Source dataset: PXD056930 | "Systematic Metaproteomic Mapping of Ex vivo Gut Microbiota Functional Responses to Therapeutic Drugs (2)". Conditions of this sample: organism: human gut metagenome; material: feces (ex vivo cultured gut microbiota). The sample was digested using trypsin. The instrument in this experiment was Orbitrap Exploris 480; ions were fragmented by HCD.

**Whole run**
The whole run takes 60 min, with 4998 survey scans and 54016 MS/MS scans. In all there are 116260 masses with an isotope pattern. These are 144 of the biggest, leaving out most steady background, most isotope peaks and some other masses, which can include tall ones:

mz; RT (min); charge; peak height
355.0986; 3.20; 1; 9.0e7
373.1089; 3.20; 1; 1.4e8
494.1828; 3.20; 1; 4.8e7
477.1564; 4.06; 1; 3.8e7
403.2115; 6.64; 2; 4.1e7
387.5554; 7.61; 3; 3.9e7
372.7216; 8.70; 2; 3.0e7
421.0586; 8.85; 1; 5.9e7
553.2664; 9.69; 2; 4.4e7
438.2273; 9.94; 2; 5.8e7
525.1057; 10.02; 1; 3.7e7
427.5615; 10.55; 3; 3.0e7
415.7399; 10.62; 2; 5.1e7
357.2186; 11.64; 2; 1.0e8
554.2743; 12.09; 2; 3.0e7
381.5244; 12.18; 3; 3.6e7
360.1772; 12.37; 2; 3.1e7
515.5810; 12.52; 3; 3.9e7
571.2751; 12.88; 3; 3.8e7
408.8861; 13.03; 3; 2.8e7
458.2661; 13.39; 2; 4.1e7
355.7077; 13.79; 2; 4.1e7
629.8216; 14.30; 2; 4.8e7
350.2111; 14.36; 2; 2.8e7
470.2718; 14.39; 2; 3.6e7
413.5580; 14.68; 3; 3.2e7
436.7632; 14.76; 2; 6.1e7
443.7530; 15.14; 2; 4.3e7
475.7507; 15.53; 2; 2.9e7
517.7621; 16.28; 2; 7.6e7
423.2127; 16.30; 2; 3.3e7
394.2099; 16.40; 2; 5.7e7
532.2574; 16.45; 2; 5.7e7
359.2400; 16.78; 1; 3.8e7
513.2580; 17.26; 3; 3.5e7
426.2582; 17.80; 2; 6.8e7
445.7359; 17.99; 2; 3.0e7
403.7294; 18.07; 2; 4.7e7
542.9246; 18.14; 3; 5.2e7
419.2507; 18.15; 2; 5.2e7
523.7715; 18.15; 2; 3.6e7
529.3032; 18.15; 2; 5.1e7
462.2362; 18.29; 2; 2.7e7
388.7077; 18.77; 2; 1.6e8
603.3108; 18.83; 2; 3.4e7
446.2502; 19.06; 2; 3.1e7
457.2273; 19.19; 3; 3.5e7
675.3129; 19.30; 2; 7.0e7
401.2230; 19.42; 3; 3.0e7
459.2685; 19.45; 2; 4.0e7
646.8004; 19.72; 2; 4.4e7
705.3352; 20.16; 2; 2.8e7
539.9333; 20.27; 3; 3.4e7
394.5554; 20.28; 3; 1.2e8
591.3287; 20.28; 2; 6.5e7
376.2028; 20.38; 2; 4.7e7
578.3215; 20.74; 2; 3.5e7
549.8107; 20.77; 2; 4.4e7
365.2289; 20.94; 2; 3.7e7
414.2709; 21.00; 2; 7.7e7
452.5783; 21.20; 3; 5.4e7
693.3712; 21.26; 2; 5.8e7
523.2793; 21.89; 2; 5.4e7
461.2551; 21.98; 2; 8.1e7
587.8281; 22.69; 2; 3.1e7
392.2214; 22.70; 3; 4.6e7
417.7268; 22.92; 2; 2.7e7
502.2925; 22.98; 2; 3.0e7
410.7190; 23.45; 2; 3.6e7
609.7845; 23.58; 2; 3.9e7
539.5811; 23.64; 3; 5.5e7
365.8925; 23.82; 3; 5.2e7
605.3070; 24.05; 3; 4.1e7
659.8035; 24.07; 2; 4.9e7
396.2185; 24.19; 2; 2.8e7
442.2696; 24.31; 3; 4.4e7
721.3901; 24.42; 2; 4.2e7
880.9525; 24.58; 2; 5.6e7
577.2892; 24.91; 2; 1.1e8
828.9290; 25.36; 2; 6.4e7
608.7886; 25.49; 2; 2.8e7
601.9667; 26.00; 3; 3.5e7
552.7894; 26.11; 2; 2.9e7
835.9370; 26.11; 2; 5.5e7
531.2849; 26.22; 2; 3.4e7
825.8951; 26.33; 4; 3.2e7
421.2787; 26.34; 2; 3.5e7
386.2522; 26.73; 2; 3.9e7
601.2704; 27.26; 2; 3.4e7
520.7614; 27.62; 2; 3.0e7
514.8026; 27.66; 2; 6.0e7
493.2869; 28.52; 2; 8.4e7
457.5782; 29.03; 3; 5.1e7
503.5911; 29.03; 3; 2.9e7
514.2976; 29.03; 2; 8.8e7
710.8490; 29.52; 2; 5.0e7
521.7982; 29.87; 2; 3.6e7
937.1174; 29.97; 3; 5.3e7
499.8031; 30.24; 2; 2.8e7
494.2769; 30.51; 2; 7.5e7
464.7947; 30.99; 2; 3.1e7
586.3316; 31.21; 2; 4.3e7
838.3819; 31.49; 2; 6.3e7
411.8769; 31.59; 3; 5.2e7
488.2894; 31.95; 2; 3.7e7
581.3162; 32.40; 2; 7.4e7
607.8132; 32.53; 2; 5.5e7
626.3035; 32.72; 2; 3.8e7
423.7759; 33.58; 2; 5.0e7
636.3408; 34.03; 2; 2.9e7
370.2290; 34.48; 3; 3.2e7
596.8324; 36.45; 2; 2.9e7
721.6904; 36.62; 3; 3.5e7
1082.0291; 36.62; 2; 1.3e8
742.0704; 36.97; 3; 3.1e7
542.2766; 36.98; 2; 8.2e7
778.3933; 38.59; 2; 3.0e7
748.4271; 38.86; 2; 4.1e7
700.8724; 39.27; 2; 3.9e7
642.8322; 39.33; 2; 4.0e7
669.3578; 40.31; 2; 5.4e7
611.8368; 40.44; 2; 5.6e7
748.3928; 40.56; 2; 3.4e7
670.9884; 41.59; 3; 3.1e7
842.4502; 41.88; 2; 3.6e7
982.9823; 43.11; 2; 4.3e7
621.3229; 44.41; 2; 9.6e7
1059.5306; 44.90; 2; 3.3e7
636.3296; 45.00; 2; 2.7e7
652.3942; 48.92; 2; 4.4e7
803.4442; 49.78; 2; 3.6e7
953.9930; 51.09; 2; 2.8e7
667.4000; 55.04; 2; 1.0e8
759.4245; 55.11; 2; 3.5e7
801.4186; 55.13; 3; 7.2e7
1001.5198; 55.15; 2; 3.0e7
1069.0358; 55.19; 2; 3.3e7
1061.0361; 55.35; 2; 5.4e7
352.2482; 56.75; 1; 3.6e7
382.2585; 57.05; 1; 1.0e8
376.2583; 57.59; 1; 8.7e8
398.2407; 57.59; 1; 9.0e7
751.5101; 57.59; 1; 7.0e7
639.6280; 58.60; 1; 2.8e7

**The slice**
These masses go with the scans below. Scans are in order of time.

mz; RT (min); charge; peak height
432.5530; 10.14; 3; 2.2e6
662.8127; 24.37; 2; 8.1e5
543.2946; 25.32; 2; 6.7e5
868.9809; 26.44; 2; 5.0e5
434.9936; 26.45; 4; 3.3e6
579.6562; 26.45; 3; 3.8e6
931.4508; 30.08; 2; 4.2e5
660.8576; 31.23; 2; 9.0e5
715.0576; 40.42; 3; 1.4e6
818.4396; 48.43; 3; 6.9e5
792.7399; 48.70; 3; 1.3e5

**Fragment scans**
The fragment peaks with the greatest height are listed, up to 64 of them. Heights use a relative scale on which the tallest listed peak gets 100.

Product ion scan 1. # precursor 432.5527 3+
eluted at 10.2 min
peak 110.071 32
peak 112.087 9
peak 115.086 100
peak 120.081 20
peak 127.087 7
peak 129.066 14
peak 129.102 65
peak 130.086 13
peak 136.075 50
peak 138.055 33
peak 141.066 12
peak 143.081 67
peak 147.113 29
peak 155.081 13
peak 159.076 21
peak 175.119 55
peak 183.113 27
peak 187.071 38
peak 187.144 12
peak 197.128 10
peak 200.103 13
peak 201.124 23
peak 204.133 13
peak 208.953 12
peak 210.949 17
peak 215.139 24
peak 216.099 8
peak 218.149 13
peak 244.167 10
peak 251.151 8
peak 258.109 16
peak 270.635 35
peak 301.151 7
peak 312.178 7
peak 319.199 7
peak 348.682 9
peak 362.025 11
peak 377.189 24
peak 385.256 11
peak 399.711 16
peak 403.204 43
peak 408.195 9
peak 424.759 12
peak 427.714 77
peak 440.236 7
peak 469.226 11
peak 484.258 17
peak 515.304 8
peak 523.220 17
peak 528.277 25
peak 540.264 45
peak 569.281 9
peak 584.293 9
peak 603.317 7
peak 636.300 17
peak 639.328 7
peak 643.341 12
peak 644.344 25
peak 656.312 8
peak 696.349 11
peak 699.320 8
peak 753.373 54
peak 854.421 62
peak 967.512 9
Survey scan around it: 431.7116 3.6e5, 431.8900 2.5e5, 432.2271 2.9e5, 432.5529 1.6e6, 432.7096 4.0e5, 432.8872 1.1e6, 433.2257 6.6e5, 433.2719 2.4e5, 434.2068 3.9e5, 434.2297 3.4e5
Best match: SPGSLTGEYLSGK, 0.80
Assignments: 129.102 -> y1-H2O | 130.086 -> y1-NH3 | 136.075 -> imm(Y) | 147.113 -> y1 | 204.133 -> y2 | 348.682 -> y6++ | 377.189 -> y7++ | 427.714 -> y8++ | 484.258 -> y9++ | 696.349 -> y6 | 753.373 -> y7 | 854.421 -> y8 | 967.512 -> y9

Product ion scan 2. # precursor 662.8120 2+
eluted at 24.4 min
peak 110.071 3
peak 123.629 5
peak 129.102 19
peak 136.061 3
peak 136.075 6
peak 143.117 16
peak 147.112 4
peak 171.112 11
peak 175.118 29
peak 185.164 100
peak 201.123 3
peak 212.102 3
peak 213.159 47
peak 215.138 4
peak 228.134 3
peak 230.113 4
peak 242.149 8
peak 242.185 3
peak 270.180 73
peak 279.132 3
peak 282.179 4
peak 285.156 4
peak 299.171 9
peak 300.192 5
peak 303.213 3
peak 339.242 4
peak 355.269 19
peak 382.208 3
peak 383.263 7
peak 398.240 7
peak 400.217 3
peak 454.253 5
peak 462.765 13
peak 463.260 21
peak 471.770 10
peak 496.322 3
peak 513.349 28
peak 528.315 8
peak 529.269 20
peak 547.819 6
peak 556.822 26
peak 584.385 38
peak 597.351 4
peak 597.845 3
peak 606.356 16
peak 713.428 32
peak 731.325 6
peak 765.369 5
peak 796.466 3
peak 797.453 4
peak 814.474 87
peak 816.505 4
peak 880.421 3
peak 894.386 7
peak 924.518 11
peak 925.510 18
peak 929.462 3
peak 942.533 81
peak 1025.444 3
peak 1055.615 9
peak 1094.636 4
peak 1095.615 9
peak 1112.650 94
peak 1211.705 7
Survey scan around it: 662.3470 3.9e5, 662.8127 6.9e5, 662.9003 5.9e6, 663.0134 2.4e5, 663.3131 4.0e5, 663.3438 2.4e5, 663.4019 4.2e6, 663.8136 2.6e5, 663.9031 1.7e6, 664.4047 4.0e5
Best match: unidentified
A peptide near this m/z would explain some peaks: IVGLQTEAPLKR, charge 2, m/z 662.90; its peaks: 175.118 -> y1 | 213.159 -> b2 | 270.180 -> b3 | 303.213 -> y2 | 383.263 -> b4 | 513.349 -> y4 | 584.385 -> y5 | 713.428 -> y6 | 814.474 -> y7 | 942.533 -> y8 | 1055.615 -> y9 | 1211.705 -> y11

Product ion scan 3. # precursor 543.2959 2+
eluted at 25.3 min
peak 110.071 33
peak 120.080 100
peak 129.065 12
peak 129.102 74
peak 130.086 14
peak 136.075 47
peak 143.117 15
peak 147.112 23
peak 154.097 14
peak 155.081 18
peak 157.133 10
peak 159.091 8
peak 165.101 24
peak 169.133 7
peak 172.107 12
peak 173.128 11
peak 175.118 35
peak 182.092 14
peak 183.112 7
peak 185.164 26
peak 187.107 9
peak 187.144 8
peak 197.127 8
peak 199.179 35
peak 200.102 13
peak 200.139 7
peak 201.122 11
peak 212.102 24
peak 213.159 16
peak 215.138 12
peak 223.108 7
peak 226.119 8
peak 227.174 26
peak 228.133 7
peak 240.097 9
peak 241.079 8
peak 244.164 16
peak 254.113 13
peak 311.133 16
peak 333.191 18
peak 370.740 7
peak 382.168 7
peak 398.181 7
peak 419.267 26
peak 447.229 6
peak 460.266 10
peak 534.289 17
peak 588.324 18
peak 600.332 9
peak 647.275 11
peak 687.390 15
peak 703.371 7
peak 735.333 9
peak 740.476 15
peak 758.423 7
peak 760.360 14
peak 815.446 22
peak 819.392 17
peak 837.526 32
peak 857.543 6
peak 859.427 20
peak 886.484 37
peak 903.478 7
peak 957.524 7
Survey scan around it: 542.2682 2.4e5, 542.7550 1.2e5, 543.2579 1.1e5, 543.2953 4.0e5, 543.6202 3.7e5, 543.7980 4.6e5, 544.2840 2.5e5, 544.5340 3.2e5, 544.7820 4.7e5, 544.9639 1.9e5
Best match: QAAGAVQWVR, 0.99
Assignments: 159.091 -> imm(W) | 172.107 -> a2 | 175.118 -> y1 | 182.092 -> b2-H2O | 200.102 -> b2 | 228.133 -> internal-GAV | 254.113 -> b3-NH3 | 311.133 -> b4-NH3 | 382.168 -> b5-NH3 | 460.266 -> y3 | 534.289 -> parent-H2O++ | 588.324 -> y4 | 687.390 -> y5 | 758.423 -> y6 | 815.446 -> y7 | 886.484 -> y8 | 957.524 -> y9

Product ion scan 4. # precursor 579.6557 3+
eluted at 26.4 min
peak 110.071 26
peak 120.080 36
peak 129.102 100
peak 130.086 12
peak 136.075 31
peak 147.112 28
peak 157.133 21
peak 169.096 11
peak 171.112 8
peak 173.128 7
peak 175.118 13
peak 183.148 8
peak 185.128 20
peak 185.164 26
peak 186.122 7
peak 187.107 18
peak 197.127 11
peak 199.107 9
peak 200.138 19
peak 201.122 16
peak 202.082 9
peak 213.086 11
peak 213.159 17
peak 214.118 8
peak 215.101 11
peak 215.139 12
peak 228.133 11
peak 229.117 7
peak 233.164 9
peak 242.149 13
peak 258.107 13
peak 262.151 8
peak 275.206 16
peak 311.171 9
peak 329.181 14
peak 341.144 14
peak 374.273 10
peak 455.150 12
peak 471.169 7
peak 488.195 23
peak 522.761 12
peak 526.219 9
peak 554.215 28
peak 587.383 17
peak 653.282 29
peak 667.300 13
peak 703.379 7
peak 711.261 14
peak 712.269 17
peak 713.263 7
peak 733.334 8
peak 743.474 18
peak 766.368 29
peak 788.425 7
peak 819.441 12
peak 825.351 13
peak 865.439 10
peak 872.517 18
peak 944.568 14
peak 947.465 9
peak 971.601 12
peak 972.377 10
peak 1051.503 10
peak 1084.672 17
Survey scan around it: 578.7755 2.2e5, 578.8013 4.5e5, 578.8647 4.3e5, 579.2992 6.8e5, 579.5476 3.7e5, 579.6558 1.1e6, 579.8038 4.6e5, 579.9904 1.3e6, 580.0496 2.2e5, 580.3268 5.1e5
Best match: VDDSHVIVEGVNVVKK, 0.99
Assignments: 110.071 -> imm(H) | 129.102 -> y1-H2O | 130.086 -> y1-NH3 | 147.112 -> y1 | 187.107 -> a2 | 215.101 -> b2 | 275.206 -> y2 | 374.273 -> y3 | 455.150 -> internal-DDSH | 526.219 -> a5 | 554.215 -> b5 | 587.383 -> y5 | 653.282 -> b6 | 743.474 -> y7 | 766.368 -> b7 | 819.441 -> y15++ | 865.439 -> b8 | 872.517 -> y8 | 1051.503 -> b10 | 1084.672 -> y10

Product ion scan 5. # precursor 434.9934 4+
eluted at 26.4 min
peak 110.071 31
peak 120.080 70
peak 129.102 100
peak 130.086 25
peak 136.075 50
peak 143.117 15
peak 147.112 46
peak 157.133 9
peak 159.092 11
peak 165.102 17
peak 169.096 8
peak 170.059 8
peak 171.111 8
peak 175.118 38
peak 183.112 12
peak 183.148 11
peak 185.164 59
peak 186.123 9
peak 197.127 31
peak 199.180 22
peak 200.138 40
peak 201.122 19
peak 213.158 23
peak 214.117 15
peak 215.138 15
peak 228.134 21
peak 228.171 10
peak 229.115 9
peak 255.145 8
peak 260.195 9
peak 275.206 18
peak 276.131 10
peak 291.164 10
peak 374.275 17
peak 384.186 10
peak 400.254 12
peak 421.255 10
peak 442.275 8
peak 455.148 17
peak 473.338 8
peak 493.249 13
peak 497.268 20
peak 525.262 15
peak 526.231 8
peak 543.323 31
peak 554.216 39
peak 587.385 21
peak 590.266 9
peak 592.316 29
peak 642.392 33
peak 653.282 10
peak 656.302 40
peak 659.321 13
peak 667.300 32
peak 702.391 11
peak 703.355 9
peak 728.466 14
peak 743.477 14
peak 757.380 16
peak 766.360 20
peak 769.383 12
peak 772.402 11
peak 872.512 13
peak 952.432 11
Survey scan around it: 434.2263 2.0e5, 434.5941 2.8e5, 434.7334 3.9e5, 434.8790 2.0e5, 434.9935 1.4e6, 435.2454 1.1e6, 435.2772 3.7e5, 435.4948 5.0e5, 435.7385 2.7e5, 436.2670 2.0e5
Same neutral mass as scan 4, in a different charge state and at about the same time. The peaks in common include scan 4's b6, b7, y1, y2, y3, y5, y7 and y8.
Best match: VDDSHVIVEGVNVVKK, 0.99
Assignments: 110.071 -> imm(H) | 129.102 -> y1-H2O | 130.086 -> y1-NH3 | 147.112 -> y1 | 275.206 -> y2 | 374.275 -> y3 | 473.338 -> y4 | 554.216 -> b5 | 587.385 -> y5 | 653.282 -> b6 | 743.477 -> y7 | 766.360 -> b7 | 872.512 -> y8
Likely also present: VLMSFSGK, charge 2, m/z 434.73; its peaks: 213.158 -> b2 | 291.164 -> y3 | 525.262 -> y5 | 656.302 -> y6 | 769.383 -> y7

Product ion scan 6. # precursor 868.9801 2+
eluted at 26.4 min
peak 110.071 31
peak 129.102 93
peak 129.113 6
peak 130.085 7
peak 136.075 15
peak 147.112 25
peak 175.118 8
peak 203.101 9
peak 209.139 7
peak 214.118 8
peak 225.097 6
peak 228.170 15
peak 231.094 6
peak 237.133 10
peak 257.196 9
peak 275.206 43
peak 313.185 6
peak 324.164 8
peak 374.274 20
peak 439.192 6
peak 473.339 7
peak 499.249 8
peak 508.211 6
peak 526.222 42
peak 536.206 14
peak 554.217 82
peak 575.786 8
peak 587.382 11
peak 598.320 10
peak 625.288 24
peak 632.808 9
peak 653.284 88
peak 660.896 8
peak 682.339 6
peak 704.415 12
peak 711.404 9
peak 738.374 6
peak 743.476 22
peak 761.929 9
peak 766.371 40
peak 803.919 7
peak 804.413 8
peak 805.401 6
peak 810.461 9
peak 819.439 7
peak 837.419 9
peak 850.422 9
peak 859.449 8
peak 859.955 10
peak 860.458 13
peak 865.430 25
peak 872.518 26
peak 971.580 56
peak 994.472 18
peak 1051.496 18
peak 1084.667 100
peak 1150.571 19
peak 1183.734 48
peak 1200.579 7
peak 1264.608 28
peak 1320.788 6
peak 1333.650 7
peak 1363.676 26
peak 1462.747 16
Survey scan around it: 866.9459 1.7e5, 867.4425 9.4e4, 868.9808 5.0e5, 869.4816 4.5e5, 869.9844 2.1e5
Same neutral mass as scan 4, in a different charge state and at about the same time. The peaks in common include that scan's y1, y2, y3, y5, y7, y8, y10 and y15++.
Best match: VDDSHVIVEGVNVVKK, 0.99
Assignments: 110.071 -> imm(H) | 129.102 -> y1-H2O | 130.085 -> y1-NH3 | 147.112 -> y1 | 209.139 -> internal-HV-CO | 214.118 -> internal-VN | 225.097 -> internal-SH | 228.170 -> internal-VK | 237.133 -> internal-HV | 257.196 -> y2-H2O | 275.206 -> y2 | 313.185 -> internal-VNV | 324.164 -> internal-SHV | 374.274 -> y3 | 439.192 -> internal-DSHV | 473.339 -> y4 | 526.222 -> a5 | 536.206 -> b5-H2O | 554.217 -> b5 | 575.786 -> b11++ | 587.382 -> y5 | 625.288 -> a6 | 632.808 -> b12++ | 653.284 -> b6 | 660.896 -> y12++ | 682.339 -> b13++ | 704.415 -> y13++ | 738.374 -> a7 | 743.476 -> y7 | 761.929 -> y14++ | 766.371 -> b7 | 819.439 -> y15++ | 860.458 -> parent-NH3++ | 865.430 -> b8 | 872.518 -> y8 | 971.580 -> y9 | 994.472 -> b9 | 1051.496 -> b10 | 1084.667 -> y10 | 1150.571 -> b11 | 1183.734 -> y11 | 1264.608 -> b12 | 1320.788 -> y12 | 1363.676 -> b13 | 1462.747 -> b14

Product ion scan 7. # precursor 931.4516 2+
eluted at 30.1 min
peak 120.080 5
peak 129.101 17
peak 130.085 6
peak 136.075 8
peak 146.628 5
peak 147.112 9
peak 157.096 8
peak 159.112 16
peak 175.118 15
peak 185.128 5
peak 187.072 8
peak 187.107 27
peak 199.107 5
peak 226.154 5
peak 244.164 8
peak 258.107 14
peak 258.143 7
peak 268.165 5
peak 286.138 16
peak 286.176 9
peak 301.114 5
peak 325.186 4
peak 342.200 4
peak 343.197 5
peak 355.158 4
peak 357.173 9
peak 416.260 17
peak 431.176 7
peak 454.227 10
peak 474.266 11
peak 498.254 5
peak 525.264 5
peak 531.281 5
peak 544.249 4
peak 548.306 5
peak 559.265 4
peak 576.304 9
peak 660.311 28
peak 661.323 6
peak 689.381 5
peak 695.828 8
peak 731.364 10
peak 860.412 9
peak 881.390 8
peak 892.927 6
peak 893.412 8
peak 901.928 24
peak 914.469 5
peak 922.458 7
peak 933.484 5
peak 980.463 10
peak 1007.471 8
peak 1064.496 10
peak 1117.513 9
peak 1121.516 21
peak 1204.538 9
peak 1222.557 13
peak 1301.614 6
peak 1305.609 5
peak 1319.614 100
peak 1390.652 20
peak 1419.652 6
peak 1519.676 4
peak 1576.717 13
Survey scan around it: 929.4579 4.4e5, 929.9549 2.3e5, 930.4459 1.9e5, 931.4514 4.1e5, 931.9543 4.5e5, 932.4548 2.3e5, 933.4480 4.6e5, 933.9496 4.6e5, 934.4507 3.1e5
Best match: SVVGEAPTGGFEAEDAAVR, 0.99
Assignments: 120.080 -> imm(F) | 129.101 -> internal-VG-CO | 157.096 -> internal-VG | 159.112 -> a2 | 175.118 -> y1 | 187.072 -> internal-GE | 187.107 -> b2 | 199.107 -> internal-PT | 258.107 -> internal-GEA | 268.165 -> b3-H2O | 286.138 -> internal-VGE | 286.176 -> b3 | 325.186 -> b4-H2O | 343.197 -> b4 | 355.158 -> internal-GEAP | 357.173 -> internal-VGEA | 416.260 -> y4 | 454.227 -> b5-H2O | 525.264 -> b6-H2O | 531.281 -> y5 | 660.311 -> y13++ | 695.828 -> y14++ | 731.364 -> y7 | 860.412 -> y8 | 1007.471 -> y9 | 1064.496 -> y10 | 1121.516 -> y11 | 1222.557 -> y12 | 1301.614 -> y13-H2O | 1319.614 -> y13 | 1390.652 -> y14 | 1576.717 -> y16

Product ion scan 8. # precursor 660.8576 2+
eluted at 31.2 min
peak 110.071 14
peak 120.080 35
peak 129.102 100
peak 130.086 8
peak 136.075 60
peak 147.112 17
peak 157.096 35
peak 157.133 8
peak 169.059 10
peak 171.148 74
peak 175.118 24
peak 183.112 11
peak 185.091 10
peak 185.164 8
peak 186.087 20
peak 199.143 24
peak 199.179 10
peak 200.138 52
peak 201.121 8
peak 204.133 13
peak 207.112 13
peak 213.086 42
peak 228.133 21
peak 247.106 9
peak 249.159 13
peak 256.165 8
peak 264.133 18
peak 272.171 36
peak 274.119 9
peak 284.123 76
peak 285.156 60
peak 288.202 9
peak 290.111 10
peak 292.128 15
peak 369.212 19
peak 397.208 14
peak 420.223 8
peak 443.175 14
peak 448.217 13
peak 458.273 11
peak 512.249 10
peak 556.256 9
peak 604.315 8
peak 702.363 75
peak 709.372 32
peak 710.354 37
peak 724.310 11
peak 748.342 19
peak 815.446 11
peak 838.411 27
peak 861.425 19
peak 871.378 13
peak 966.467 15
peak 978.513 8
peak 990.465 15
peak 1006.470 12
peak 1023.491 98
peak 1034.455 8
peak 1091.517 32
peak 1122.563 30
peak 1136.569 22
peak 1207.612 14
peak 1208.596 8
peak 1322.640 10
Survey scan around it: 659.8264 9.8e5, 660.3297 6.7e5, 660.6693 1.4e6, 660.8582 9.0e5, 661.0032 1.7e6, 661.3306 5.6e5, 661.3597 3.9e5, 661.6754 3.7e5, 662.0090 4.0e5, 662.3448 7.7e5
Best match: VVGSYIPTDELK, 0.90
Assignments: 129.102 -> y1-H2O | 130.086 -> y1-NH3 | 136.075 -> imm(Y) | 147.112 -> y1 | 171.148 -> a2 | 199.143 -> b2 | 256.165 -> b3 | 443.175 -> internal-PTDE | 556.256 -> internal-PTDEL | 702.363 -> y6 | 815.446 -> y7 | 978.513 -> y8 | 1122.563 -> y10

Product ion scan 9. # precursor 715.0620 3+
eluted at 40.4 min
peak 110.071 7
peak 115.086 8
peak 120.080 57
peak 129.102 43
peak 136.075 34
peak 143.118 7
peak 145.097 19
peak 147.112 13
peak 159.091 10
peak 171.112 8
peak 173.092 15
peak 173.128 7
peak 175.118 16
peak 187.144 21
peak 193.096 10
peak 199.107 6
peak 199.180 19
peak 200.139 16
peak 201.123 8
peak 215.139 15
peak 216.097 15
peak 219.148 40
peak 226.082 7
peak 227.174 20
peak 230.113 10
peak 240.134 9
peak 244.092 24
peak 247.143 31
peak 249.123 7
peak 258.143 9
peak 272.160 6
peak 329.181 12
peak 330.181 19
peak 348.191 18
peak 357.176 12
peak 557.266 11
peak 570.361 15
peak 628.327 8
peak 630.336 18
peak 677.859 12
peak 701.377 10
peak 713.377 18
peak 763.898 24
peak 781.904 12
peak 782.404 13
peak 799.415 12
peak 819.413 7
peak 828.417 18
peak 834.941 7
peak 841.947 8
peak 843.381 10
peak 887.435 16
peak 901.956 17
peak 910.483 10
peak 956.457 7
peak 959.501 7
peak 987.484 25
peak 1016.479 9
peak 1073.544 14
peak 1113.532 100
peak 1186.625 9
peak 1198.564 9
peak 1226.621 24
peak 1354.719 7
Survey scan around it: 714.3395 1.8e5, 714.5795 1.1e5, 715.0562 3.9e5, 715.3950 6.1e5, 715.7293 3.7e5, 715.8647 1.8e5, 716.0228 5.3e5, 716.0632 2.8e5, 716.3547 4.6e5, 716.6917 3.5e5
Best match: VFTIGTVAKLPEGEAPC(+57.02)VVR, 0.90
Assignments: 120.080 -> imm(F) | 143.118 -> internal-IG-CO | 171.112 -> internal-IG | 173.128 -> internal-TV-CO | 175.118 -> y1 | 187.144 -> internal-TI-CO | 200.139 -> internal-AK | 201.123 -> internal-TV | 215.139 -> internal-TI | 219.148 -> a2 | 240.134 -> internal-GTV-H2O | 247.143 -> b2 | 249.123 -> internal-FT | 258.143 -> internal-GTV | 272.160 -> internal-TIG | 329.181 -> internal-GTVA | 330.181 -> b3-H2O | 348.191 -> b3 | 557.266 -> y10++ | 630.336 -> y5 | 677.859 -> y12++ | 701.377 -> y6 | 713.377 -> y13++ | 841.947 -> y16++ | 887.435 -> y8 | 1016.479 -> y9 | 1113.532 -> y10 | 1226.621 -> y11 | 1354.719 -> y12

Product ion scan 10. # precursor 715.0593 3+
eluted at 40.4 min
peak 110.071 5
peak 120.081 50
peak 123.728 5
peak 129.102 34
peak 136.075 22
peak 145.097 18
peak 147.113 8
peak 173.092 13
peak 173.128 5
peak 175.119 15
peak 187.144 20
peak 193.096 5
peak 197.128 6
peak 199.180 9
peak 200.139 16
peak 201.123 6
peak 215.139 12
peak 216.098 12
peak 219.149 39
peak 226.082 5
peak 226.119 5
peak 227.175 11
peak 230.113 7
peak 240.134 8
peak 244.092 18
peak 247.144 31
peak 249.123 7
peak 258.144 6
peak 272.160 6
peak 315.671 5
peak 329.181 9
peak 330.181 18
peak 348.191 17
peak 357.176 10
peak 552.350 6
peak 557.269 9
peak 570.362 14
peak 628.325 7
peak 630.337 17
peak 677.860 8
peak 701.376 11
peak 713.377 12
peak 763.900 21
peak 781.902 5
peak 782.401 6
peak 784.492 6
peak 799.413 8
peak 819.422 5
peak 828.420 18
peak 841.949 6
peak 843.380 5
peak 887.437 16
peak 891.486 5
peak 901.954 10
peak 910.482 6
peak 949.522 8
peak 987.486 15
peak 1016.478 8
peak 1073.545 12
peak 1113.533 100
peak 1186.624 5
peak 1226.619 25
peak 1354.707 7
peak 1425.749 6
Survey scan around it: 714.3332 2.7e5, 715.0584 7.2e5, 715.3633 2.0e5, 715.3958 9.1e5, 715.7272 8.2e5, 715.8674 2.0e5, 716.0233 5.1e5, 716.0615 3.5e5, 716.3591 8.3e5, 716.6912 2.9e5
The same precursor as scan 9 and at about the same time. The peaks in common include scan 9's y9, y10, y10++, y11, y12, y12++, y13++ and y16++.
Best match: VFTIGTVAKLPEGEAPC(+57.02)VVR, 0.99
Assignments: 120.081 -> imm(F) | 173.128 -> internal-TV-CO | 175.119 -> y1 | 187.144 -> internal-TI-CO | 197.128 -> internal-TI-H2O | 200.139 -> internal-AK | 201.123 -> internal-TV | 215.139 -> internal-TI | 219.149 -> a2 | 240.134 -> internal-GTV-H2O | 247.144 -> b2 | 249.123 -> internal-FT | 258.144 -> internal-GTV | 272.160 -> internal-TIG | 315.671 -> y5++ | 329.181 -> internal-GTVA | 330.181 -> b3-H2O | 348.191 -> b3 | 557.269 -> y10++ | 630.337 -> y5 | 677.860 -> y12++ | 701.376 -> y6 | 713.377 -> y13++ | 841.949 -> y16++ | 887.437 -> y8 | 1016.478 -> y9 | 1113.533 -> y10 | 1226.619 -> y11 | 1354.707 -> y12 | 1425.749 -> y13

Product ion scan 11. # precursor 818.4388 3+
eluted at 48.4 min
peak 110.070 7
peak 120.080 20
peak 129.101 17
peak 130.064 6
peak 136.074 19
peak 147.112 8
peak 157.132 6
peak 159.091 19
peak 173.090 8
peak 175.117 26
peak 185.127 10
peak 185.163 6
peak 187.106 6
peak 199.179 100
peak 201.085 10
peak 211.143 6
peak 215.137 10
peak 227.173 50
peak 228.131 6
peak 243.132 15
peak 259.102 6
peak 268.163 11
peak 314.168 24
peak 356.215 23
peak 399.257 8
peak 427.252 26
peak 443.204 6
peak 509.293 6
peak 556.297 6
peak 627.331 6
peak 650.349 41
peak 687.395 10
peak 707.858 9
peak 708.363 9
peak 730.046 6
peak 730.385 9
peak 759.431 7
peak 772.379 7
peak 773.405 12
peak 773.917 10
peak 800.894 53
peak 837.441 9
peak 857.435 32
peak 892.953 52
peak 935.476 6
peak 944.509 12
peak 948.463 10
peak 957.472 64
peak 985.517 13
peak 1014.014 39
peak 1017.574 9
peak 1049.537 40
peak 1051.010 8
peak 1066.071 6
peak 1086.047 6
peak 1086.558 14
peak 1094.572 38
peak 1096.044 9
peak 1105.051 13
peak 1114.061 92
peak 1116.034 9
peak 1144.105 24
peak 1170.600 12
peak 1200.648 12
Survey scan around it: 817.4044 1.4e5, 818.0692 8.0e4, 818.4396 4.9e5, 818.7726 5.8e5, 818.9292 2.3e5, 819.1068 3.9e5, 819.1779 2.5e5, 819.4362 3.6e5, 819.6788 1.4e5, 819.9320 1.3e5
Best match: IIEALEALGEDGRTPELASELAR, 0.99
Assignments: 157.132 -> internal-AL-CO | 173.090 -> internal-EA-CO | 175.117 -> y1 | 185.127 -> internal-AL | 199.179 -> a2 | 201.085 -> internal-EA | 215.137 -> internal-IE-CO | 227.173 -> b2 | 243.132 -> internal-IE | 314.168 -> internal-IEA | 356.215 -> b3 | 399.257 -> a4 | 427.252 -> b4 | 650.349 -> y12++ | 707.858 -> y13++ | 708.363 -> y13++ M+1 | 759.431 -> y7 | 772.379 -> y14++ | 800.894 -> y15++ | 857.435 -> y16++ | 892.953 -> y17++ | 948.463 -> y18-H2O++ | 957.472 -> y18++ | 985.517 -> y9 | 1014.014 -> y19++ | 1049.537 -> y20++ | 1096.044 -> b21-NH3++ | 1105.051 -> y21-H2O++ | 1114.061 -> y21++ | 1170.600 -> y22++

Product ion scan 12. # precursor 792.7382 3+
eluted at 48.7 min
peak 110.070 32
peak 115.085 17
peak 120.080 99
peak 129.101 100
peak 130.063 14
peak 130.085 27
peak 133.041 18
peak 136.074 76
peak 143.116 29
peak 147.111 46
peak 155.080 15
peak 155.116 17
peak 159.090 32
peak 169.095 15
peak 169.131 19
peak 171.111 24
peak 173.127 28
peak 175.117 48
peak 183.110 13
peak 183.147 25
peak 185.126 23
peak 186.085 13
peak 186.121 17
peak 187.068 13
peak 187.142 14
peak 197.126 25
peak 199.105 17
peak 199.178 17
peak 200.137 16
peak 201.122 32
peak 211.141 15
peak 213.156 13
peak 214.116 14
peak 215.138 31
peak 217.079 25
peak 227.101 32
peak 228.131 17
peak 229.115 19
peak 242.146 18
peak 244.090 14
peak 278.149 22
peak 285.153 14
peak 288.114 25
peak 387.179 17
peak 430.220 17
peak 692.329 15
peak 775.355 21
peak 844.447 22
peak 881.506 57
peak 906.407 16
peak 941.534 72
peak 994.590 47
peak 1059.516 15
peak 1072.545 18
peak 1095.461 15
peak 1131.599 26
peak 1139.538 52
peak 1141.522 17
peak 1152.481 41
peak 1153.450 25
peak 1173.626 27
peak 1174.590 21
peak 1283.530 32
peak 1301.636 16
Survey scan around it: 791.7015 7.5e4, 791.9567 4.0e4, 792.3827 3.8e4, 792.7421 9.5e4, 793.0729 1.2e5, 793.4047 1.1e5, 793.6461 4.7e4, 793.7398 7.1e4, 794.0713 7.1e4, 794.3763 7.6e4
Best match: TDAVKPIVGIVMGSNSDWEVMK, 0.90
Assignments: 129.101 -> y1-H2O | 130.085 -> y1-NH3 | 147.111 -> y1 | 159.090 -> imm(W) | 217.079 -> b2 | 278.149 -> y2 | 288.114 -> b3 | 387.179 -> b4 | 692.329 -> y5 | 881.506 -> b9 | 994.590 -> b10 | 1095.461 -> y9 | 1152.481 -> y10 | 1283.530 -> y11

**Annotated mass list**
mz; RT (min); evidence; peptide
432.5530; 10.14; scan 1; SPGSLTGEYLSGK (uncertain)
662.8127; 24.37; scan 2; unlabelled
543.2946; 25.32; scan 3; QAAGAVQWVR
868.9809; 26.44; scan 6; VDDSHVIVEGVNVVKK
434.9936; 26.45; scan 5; VDDSHVIVEGVNVVKK
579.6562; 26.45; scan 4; VDDSHVIVEGVNVVKK
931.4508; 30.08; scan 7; SVVGEAPTGGFEAEDAAVR
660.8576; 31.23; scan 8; VVGSYIPTDELK
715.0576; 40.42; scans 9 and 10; VFTIGTVAKLPEGEAPC(+57.02)VVR
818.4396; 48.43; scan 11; IIEALEALGEDGRTPELASELAR
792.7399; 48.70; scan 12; TDAVKPIVGIVMGSNSDWEVMK